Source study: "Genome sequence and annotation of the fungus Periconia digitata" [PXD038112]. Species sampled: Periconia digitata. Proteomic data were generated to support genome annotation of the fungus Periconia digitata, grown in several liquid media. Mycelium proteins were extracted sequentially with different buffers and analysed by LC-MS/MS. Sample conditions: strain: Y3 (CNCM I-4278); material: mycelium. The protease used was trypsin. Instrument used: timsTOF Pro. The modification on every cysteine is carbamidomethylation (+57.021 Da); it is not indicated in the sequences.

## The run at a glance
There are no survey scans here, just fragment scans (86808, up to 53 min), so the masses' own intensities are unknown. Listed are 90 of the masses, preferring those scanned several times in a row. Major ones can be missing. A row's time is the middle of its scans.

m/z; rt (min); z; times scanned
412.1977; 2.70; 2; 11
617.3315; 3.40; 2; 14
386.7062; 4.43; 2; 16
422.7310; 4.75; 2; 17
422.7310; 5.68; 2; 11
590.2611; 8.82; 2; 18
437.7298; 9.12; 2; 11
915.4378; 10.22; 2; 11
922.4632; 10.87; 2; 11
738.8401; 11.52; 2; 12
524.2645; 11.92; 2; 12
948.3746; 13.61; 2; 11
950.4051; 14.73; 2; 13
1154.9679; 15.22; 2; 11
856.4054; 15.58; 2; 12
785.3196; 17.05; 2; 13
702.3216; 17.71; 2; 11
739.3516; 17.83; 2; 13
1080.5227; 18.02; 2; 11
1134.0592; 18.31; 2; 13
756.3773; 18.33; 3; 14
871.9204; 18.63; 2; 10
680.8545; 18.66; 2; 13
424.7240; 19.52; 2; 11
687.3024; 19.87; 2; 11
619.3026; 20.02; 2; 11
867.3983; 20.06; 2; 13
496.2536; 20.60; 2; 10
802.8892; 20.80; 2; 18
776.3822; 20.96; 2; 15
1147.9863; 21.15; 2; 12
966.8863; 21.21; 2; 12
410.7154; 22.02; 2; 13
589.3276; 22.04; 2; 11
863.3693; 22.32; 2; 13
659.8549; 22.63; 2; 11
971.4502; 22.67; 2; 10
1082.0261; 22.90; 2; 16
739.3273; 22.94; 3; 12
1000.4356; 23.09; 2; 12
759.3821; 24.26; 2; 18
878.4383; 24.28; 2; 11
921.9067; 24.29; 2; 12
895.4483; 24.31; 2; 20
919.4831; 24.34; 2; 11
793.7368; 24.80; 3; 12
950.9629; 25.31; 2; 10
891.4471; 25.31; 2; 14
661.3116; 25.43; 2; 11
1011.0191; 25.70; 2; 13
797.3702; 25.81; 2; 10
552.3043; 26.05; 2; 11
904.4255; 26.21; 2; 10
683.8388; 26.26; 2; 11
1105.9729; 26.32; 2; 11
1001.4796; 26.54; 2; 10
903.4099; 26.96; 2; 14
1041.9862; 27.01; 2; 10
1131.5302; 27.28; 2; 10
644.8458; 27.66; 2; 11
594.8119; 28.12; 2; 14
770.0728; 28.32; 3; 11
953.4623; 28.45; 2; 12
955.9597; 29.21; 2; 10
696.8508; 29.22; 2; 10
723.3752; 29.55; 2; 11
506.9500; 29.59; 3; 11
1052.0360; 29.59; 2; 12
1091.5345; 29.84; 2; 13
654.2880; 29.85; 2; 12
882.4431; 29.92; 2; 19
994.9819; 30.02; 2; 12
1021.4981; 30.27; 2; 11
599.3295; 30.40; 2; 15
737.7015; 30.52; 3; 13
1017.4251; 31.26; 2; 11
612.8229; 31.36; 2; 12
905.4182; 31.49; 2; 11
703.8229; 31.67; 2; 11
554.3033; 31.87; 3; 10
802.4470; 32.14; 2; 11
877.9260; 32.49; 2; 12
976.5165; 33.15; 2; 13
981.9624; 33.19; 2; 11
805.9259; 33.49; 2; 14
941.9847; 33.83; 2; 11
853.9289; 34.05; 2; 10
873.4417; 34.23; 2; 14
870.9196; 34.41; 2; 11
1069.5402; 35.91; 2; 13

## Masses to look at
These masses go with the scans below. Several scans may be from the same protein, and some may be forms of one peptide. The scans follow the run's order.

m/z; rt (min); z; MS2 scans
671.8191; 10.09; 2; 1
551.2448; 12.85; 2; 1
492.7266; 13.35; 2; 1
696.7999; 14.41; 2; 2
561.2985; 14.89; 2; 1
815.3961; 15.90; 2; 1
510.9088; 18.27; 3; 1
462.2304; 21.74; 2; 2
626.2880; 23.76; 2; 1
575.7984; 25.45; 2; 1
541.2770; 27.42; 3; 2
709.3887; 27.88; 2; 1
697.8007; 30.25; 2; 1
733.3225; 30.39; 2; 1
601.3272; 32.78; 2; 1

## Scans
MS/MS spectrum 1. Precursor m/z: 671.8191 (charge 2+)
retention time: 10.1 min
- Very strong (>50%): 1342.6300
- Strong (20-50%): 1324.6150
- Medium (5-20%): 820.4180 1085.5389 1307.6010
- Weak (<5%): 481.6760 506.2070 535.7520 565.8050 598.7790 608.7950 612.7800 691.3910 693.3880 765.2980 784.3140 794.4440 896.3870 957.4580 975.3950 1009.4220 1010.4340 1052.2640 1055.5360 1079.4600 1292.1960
Peaks accounted for:
- 506.2070: b4-NH3
- 598.7790: b10++
- 691.3910: y6
- 765.2980: b6-H2O
- 820.4180: y7
- 896.3870: b7
- 1010.4340: b8
- 1079.4600: b9-H2O
- 1085.5389: y9
Peptide candidates:
- EQQHEMLNSVK, probability 99%
From: Uncharacterized protein (PDIGIT_LOCUS3783, A0A9W4XGE8)

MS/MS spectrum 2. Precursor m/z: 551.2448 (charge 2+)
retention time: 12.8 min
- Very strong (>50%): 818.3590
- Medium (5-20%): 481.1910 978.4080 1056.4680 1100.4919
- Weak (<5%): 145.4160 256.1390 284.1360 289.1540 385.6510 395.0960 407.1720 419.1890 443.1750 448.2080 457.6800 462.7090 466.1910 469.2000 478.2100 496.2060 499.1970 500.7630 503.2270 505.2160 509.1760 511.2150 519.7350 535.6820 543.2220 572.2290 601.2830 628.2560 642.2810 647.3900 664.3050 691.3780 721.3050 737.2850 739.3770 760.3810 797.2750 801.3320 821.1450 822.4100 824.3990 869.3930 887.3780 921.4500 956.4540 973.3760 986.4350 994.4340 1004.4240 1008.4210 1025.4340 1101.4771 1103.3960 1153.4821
Peaks accounted for: -
Peptide candidates: no confident match

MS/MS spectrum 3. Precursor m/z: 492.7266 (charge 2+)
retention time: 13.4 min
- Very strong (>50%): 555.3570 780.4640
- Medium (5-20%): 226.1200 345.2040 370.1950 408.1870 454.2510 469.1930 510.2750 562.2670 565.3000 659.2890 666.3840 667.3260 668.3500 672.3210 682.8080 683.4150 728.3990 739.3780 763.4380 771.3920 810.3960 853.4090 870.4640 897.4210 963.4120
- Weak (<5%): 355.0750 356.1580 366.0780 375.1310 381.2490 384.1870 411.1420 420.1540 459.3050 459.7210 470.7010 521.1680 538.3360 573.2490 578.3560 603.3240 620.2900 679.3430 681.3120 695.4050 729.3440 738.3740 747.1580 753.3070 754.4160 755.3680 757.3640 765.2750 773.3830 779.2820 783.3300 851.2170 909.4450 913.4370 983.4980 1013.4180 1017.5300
Peaks accounted for:
- 420.1540: b4
- 565.3000: y5
- 679.3430: y6
- 810.3960: y7
- 897.4210: y8
Peptide candidates:
- SSMNGYGLR, probability 65%
From: Uncharacterized protein (PDIGIT_LOCUS3783, A0A9W4XGE8), if the peptide is right

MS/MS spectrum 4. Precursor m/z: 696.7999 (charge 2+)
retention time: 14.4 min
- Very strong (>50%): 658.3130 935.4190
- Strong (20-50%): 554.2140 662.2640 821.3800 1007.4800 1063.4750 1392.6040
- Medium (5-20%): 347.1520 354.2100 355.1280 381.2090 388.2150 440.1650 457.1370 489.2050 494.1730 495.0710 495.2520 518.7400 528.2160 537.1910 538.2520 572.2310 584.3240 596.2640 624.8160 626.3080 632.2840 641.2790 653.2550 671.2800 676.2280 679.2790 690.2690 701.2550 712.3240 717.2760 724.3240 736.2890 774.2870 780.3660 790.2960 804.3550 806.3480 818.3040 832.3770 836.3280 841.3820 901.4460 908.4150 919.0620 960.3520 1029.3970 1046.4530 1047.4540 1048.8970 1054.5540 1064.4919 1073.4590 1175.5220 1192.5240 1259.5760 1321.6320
Peaks accounted for:
- 381.2090: y3
- 495.2520: y4
- 554.2140: b5-H2O
- 572.2310: b5
- 632.2840: y10++
- 641.2790: y5-NH3
- 658.3130: y5
- 717.2760: b6-H2O
- 804.3550: y6-NH3
- 821.3800: y6
- 935.4190: y7
- 1046.4530: y8-NH3
- 1047.4540: y8-NH3 M+1
- 1063.4750: y8
- 1192.5240: y9
- 1392.6040: prec
Peptide candidates:
- EAEQNYYNYAK, probability 99%
From: Uncharacterized protein (PDIGIT_LOCUS3783, A0A9W4XGE8)

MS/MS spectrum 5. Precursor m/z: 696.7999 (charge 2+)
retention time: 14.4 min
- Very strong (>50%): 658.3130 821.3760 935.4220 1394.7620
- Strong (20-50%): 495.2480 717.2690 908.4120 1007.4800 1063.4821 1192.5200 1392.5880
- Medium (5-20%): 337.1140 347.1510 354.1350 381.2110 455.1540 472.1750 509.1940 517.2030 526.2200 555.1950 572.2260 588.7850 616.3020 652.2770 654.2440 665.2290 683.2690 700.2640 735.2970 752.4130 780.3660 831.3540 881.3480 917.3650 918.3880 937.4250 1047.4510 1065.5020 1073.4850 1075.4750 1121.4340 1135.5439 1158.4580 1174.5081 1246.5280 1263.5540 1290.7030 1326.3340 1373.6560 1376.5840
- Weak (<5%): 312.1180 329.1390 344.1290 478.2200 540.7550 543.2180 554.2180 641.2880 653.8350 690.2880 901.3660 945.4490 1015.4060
The same precursor as scan 4 and at about the same time. The peaks in common include that scan's b5, y3, y4, y5, y6, y7, y8 and y9.
Peaks accounted for:
- 312.1180: b3-H2O
- 381.2110: y3
- 478.2200: y4-NH3
- 495.2480: y4
- 554.2180: b5-H2O
- 555.1950: b5-NH3
- 572.2260: b5
- 641.2880: y5-NH3
- 658.3130: y5
- 717.2690: b6-H2O
- 735.2970: b6
- 821.3760: y6
- 918.3880: y7-NH3
- 935.4220: y7
- 1063.4821: y8
- 1174.5081: y9-H2O
- 1192.5200: y9
- 1246.5280: y10-NH3
- 1263.5540: y10
- 1392.5880: prec
Peptide candidates:
- EAEQNYYNYAK, probability 99%
From: Uncharacterized protein (PDIGIT_LOCUS3783, A0A9W4XGE8)

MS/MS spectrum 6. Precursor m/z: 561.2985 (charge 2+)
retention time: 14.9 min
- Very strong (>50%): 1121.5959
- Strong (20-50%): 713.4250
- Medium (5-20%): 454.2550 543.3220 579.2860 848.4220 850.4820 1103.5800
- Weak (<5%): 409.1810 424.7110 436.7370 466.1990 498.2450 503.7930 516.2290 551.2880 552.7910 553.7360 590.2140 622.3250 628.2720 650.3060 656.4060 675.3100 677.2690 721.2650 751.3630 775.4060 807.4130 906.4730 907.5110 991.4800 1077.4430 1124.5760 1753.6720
Peaks accounted for:
- 409.1810: b4
- 454.2550: y9++
- 466.1990: b5
- 503.7930: y10++
- 543.3220: y5
- 551.2880: a6
- 552.7910: prec-NH3++
- 579.2860: b6
- 656.4060: y6
- 713.4250: y7
- 775.4060: b8
- 850.4820: y8
- 907.5110: y9
- 1121.5959: prec
Peptide candidates:
- DVGHGLPVTAR, probability 99%
From: Uncharacterized protein (PDIGIT_LOCUS3783, A0A9W4XGE8)

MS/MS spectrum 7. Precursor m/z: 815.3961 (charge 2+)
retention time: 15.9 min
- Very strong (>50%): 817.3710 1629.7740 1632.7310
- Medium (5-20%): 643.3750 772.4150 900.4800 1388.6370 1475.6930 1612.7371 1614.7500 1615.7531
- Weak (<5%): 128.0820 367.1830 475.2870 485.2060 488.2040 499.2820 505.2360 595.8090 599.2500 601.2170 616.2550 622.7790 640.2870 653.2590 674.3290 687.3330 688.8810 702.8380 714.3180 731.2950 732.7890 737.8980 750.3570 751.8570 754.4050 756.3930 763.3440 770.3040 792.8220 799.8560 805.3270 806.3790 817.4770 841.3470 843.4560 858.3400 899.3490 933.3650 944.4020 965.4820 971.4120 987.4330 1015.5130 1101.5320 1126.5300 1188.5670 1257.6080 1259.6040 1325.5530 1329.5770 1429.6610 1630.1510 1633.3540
Peaks accounted for:
- 475.2870: y4
- 599.2500: b5-NH3
- 643.3750: y6
- 754.4050: y7-H2O
- 770.3040: b7-NH3
- 772.4150: y7
- 806.3790: prec-H2O++
- 841.3470: b8-NH3
- 843.4560: y8
- 900.4800: y9
- 987.4330: b9
- 1257.6080: y12
- 1388.6370: y13
Peptide candidates:
- LQMDQNGAEPATQVK, probability 90%
From: Uncharacterized protein (PDIGIT_LOCUS11605, A0A9W4UPM2)

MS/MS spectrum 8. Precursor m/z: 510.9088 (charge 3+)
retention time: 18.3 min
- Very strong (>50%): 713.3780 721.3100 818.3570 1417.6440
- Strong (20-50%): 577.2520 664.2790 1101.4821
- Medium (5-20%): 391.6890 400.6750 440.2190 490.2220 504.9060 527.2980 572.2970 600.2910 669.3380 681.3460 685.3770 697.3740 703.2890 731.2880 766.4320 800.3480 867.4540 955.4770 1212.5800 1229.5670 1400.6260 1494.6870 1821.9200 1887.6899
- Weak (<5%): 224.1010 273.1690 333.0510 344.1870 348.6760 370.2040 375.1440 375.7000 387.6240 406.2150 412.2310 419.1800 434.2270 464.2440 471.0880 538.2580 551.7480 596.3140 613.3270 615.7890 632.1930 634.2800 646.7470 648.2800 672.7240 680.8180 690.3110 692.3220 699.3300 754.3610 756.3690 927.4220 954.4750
Peaks accounted for:
- 348.6760: b6-NH3++
- 400.6750: y8-H2O++
- 412.2310: b4-H2O
- 419.1800: y3
- 434.2270: b8++
- 490.2220: y4
- 504.9060: prec-H2O+++
- 527.2980: b5
- 577.2520: y5
- 664.2790: y6
- 680.8180: y12++
- 685.3770: a6
- 703.2890: y7-H2O
- 713.3780: b6
- 721.3100: y7
- 800.3480: y8-H2O
- 818.3570: y8
- 867.4540: b8
- 954.4750: b9
- 1101.4821: y10
- 1212.5800: y11-NH3
- 1229.5670: y11
- 1400.6260: y13-NH3
- 1417.6440: y13
Peptide candidates:
- LGMKPWPGSSAEDR, probability 99%
From: Uncharacterized protein (PDIGIT_LOCUS3783, A0A9W4XGE8)

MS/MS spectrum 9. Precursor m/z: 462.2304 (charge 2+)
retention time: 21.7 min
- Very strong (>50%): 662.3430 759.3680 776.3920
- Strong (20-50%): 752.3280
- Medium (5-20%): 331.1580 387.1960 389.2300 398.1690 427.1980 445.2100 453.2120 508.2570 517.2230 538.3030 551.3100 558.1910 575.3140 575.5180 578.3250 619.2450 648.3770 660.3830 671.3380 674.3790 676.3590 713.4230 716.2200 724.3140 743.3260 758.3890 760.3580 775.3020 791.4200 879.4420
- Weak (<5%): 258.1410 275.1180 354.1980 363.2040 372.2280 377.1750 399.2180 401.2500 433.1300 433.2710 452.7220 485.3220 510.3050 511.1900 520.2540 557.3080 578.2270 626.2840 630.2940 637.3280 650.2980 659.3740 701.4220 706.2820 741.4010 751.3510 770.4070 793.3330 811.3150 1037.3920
Peaks accounted for:
- 258.1410: y2-H2O
- 517.2230: b4-H2O
- 557.3080: y4-H2O
- 575.3140: y4
- 630.2940: b5-H2O
- 662.3430: y5
- 758.3890: y6-H2O
- 759.3680: y6-NH3
- 776.3920: y6
Peptide candidates:
- FNSWLEK, probability 85%
From: Uncharacterized protein (PDIGIT_LOCUS11605, A0A9W4UPM2)

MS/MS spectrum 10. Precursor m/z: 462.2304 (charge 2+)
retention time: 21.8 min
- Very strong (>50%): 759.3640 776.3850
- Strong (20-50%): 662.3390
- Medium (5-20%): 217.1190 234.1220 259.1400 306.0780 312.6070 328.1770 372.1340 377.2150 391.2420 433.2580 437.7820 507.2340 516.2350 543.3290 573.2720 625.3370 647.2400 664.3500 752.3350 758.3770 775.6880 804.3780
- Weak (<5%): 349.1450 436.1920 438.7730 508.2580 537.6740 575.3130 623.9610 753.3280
The same precursor as scan 9 and at about the same time. Shared peaks include that scan's y4, y5 and y6.
Peaks accounted for:
- 234.1220: a2
- 349.1450: b3
- 575.3130: y4
- 662.3390: y5
- 758.3770: y6-H2O
- 759.3640: y6-NH3
- 776.3850: y6
Peptide candidates:
- FNSWLEK, probability 80%
From: Uncharacterized protein (PDIGIT_LOCUS11605, A0A9W4UPM2), if the peptide is right

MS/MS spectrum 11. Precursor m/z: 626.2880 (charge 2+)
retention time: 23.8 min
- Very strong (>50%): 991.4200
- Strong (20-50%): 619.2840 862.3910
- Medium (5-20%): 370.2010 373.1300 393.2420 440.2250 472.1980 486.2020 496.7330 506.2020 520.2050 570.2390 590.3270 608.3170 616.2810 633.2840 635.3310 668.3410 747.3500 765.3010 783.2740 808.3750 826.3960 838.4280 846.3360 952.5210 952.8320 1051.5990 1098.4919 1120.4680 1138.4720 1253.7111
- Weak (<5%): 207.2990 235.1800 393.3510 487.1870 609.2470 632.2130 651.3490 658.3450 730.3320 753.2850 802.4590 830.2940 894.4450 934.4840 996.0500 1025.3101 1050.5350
Peaks accounted for:
- 373.1300: EDQ internal
- 472.1980: DQLD internal
- 506.2020: y4
- 619.2840: y5
- 633.2840: b5
- 730.3320: y6-NH3
- 747.3500: y6
- 862.3910: y7
- 991.4200: y8
- 1120.4680: y9-H2O
- 1138.4720: y9
Peptide candidates:
- LFEDQLDDEK, probability 99%
From: Uncharacterized protein (PDIGIT_LOCUS11605, A0A9W4UPM2)

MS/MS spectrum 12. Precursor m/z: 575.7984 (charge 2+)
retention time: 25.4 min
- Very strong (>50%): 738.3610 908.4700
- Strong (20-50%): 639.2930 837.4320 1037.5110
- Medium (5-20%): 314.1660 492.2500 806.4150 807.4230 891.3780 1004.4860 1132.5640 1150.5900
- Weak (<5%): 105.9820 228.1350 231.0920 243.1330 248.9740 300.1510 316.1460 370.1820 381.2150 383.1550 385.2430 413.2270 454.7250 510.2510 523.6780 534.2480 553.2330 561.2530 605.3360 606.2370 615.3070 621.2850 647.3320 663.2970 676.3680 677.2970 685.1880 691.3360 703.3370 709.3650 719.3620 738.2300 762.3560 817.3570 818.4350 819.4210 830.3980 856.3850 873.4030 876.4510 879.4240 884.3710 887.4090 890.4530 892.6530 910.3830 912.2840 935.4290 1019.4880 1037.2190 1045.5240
Peaks accounted for:
- 243.1330: b2
- 300.1510: EAV internal
- 314.1660: b3
- 316.1460: VES internal
- 492.2500: y4-H2O
- 510.2510: y4
- 621.2850: y5-H2O
- 639.2930: y5
- 738.3610: y6
- 819.4210: y7-H2O
- 837.4320: y7
- 890.4530: y8-H2O
- 908.4700: y8
- 1004.4860: b9
- 1019.4880: y9-H2O
- 1037.5110: y9
- 1150.5900: prec
Peptide candidates:
- LEAVVESFEK, probability 99%
From: Uncharacterized protein (PDIGIT_LOCUS3783, A0A9W4XGE8)

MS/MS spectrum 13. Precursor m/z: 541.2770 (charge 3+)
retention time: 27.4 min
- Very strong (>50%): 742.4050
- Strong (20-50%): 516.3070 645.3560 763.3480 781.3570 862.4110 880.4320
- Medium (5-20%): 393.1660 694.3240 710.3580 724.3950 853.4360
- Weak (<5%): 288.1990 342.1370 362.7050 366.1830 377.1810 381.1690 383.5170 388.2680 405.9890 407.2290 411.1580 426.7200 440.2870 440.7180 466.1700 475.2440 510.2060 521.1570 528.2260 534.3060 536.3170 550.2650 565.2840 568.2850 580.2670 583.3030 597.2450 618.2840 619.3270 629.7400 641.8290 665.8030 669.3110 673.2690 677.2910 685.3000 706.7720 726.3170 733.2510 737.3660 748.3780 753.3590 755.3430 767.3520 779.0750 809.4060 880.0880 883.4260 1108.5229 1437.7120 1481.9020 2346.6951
Peaks accounted for:
- 288.1990: y2
- 362.7050: y6-H2O++
- 411.1580: HGES internal
- 440.7180: b8++
- 510.2060: WHGE internal
- 516.3070: y4
- 565.2840: b5
- 618.2840: b11++
- 645.3560: y5
- 694.3240: b6
- 710.3580: y12-H2O++
- 724.3950: y6-H2O
- 742.4050: y6
- 753.3590: a7
- 763.3480: b7-H2O
- 781.3570: b7
- 862.4110: b8-H2O
- 880.4320: b8
- 1437.7120: y12
Peptide candidates:
- AIWHGESVPEEVLR, probability 99%
From: Uncharacterized protein (PDIGIT_LOCUS3783, A0A9W4XGE8)

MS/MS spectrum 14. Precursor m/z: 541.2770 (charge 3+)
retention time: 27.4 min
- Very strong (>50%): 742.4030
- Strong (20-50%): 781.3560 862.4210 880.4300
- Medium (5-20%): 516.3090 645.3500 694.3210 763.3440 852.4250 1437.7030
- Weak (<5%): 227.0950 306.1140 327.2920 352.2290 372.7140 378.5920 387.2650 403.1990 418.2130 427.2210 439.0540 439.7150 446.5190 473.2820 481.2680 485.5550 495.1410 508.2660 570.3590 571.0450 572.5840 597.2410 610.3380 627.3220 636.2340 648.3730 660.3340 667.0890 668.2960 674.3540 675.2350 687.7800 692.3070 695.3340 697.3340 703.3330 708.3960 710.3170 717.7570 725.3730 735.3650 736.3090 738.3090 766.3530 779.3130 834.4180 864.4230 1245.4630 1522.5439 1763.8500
Same precursor as scan 13 and at about the same time. Shared peaks include scan 13's b6, b7, b8, y4, y5, y6 and y12.
Peaks accounted for:
- 387.2650: y3
- 508.2660: b4
- 516.3090: y4
- 645.3500: y5
- 694.3210: b6
- 725.3730: y6-NH3
- 742.4030: y6
- 763.3440: b7-H2O
- 781.3560: b7
- 852.4250: a8
- 862.4210: b8-H2O
- 880.4300: b8
- 1437.7030: y12
Peptide candidates:
- AIWHGESVPEEVLR, probability 99%
From: Uncharacterized protein (PDIGIT_LOCUS3783, A0A9W4XGE8)

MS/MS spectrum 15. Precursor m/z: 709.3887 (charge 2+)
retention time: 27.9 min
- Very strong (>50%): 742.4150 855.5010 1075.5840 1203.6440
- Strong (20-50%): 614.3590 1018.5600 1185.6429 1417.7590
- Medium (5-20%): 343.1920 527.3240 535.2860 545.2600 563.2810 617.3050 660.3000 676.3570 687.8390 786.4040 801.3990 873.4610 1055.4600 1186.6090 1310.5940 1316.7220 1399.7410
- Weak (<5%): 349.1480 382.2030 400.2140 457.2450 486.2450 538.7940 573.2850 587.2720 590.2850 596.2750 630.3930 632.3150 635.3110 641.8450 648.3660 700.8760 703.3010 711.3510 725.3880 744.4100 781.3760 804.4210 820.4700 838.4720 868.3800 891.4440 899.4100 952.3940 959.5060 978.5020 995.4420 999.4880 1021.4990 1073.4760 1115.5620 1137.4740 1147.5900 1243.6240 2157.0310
Peaks accounted for:
- 343.1920: b3
- 349.1480: QGY internal
- 382.2030: b4-H2O
- 400.2140: b4
- 527.3240: y5
- 535.2860: a5
- 545.2600: b5-H2O
- 563.2810: b5
- 614.3590: y6
- 648.3660: a6
- 676.3570: b6
- 700.8760: prec-NH3++
- 725.3880: y7-NH3
- 742.4150: y7
- 786.4040: b7-H2O
- 804.4210: b7
- 838.4720: y8-NH3
- 855.5010: y8
- 891.4440: b8
- 1018.5600: y9
- 1075.5840: y10
- 1185.6429: y11-H2O
- 1186.6090: y11-NH3
- 1203.6440: y11
- 1316.7220: y12
Peptide candidates:
- TLQGYLQSPAAIR, probability 99%
From: Uncharacterized protein (PDIGIT_LOCUS3783, A0A9W4XGE8)

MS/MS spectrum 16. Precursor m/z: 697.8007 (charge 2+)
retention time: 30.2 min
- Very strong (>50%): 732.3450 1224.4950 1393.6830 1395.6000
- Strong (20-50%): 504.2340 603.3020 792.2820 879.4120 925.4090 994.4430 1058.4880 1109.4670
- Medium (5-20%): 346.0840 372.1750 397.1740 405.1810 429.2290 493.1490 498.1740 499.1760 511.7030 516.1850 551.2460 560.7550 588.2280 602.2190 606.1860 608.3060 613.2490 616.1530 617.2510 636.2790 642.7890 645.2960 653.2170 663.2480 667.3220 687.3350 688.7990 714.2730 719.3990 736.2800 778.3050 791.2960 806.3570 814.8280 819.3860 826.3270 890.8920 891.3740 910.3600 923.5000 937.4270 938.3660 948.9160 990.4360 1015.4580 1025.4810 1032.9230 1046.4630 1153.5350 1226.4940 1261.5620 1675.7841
Peaks accounted for:
- 346.0840: DDD internal
- 493.1490: DDDF internal
- 498.1740: b5-H2O
- 504.2340: y4
- 516.1850: b5
- 603.3020: y5
- 663.2480: b6
- 688.7990: prec-H2O++
- 732.3450: y6
- 879.4120: y7
- 891.3740: b8
- 990.4360: b9
- 994.4430: y8
- 1109.4670: y9
- 1224.4950: y10
Peptide candidates:
- GLDDDFEVVDDR, probability 99%
From: Uncharacterized protein (PDIGIT_LOCUS3783, A0A9W4XGE8)

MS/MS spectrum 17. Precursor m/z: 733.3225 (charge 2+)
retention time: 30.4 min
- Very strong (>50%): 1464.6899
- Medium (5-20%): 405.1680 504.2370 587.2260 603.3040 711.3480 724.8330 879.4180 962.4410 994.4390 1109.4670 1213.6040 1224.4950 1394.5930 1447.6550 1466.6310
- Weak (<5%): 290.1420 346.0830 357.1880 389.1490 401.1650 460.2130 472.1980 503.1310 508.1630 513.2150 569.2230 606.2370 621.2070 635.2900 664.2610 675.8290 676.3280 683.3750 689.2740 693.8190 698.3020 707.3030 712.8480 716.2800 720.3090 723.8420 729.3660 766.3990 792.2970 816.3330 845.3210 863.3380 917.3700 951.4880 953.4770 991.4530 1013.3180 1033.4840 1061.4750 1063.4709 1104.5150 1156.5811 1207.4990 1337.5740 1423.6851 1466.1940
Relative to scan 16, the neutral mass is about 71.04 Da heavier. Recurring here: that scan's y4, y5, y7, y8, y9 and y10. Shifted by that mass: scan 16's b5 to 587.2260 (b6 here), b9 to 1061.4750 (b10 here).
Peaks accounted for:
- 290.1420: y2
- 346.0830: DDD internal
- 401.1650: GLDD internal
- 405.1680: y3
- 472.1980: b5
- 504.2370: y4
- 569.2230: b6-H2O
- 587.2260: b6
- 603.3040: y5
- 716.2800: b7-H2O
- 845.3210: b8-H2O
- 863.3380: b8
- 879.4180: y7
- 994.4390: y8
- 1061.4750: b10
- 1109.4670: y9
- 1224.4950: y10
- 1337.5740: y11
- 1394.5930: y12
Peptide candidates:
- AGLDDDFEVVDDR, probability 99%
From: Uncharacterized protein (PDIGIT_LOCUS3783, A0A9W4XGE8)

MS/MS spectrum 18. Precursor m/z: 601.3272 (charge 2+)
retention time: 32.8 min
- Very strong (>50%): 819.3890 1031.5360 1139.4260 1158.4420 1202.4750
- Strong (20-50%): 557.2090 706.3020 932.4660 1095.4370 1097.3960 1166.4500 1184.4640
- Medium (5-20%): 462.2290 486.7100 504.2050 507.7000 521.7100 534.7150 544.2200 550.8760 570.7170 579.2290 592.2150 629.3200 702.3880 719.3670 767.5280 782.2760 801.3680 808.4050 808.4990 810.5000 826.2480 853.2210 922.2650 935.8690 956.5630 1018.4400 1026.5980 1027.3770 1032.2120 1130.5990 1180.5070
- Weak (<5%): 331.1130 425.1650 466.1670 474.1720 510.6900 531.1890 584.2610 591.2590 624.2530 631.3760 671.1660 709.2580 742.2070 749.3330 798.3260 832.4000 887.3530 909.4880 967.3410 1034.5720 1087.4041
Peaks accounted for: -
Peptide candidates: no reliable match

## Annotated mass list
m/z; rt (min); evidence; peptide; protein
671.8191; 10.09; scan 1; EQQHEMLNSVK; Uncharacterized protein (A0A9W4XGE8)
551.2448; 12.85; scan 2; unassigned; -
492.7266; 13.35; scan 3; SSMNGYGLR (uncertain); Uncharacterized protein (A0A9W4XGE8), if the peptide is right
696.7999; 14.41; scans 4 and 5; EAEQNYYNYAK; Uncharacterized protein (A0A9W4XGE8)
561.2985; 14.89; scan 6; DVGHGLPVTAR; Uncharacterized protein (A0A9W4XGE8)
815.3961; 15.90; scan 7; LQMDQNGAEPATQVK; Uncharacterized protein (A0A9W4UPM2)
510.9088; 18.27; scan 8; LGMKPWPGSSAEDR; Uncharacterized protein (A0A9W4XGE8)
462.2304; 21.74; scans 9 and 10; FNSWLEK; Uncharacterized protein (A0A9W4UPM2)
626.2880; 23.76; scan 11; LFEDQLDDEK; Uncharacterized protein (A0A9W4UPM2)
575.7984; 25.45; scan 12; LEAVVESFEK; Uncharacterized protein (A0A9W4XGE8)
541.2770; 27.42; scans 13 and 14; AIWHGESVPEEVLR; Uncharacterized protein (A0A9W4XGE8)
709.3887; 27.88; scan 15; TLQGYLQSPAAIR; Uncharacterized protein (A0A9W4XGE8)
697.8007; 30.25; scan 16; GLDDDFEVVDDR; Uncharacterized protein (A0A9W4XGE8)
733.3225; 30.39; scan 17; AGLDDDFEVVDDR; Uncharacterized protein (A0A9W4XGE8)
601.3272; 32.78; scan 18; unassigned; -

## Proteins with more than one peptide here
- Scans 1, 4, 5, 6, 8, 12, 13, 14, 15, 16 and 17: 9 peptides of Uncharacterized protein (PDIGIT_LOCUS3783, A0A9W4XGE8). These scans cover residues 144-166, 242-254, 272-282, 772-782, 866-876, 888-901 and 919-932 of its 954 residues. Scan 3 may belong here too.
- Scans 7, 9 and 11: 3 peptides of Uncharacterized protein (PDIGIT_LOCUS11605, A0A9W4UPM2). These scans cover residues 21-27, 289-298 and 456-470 of its 647 residues. Scan 10 may belong here too.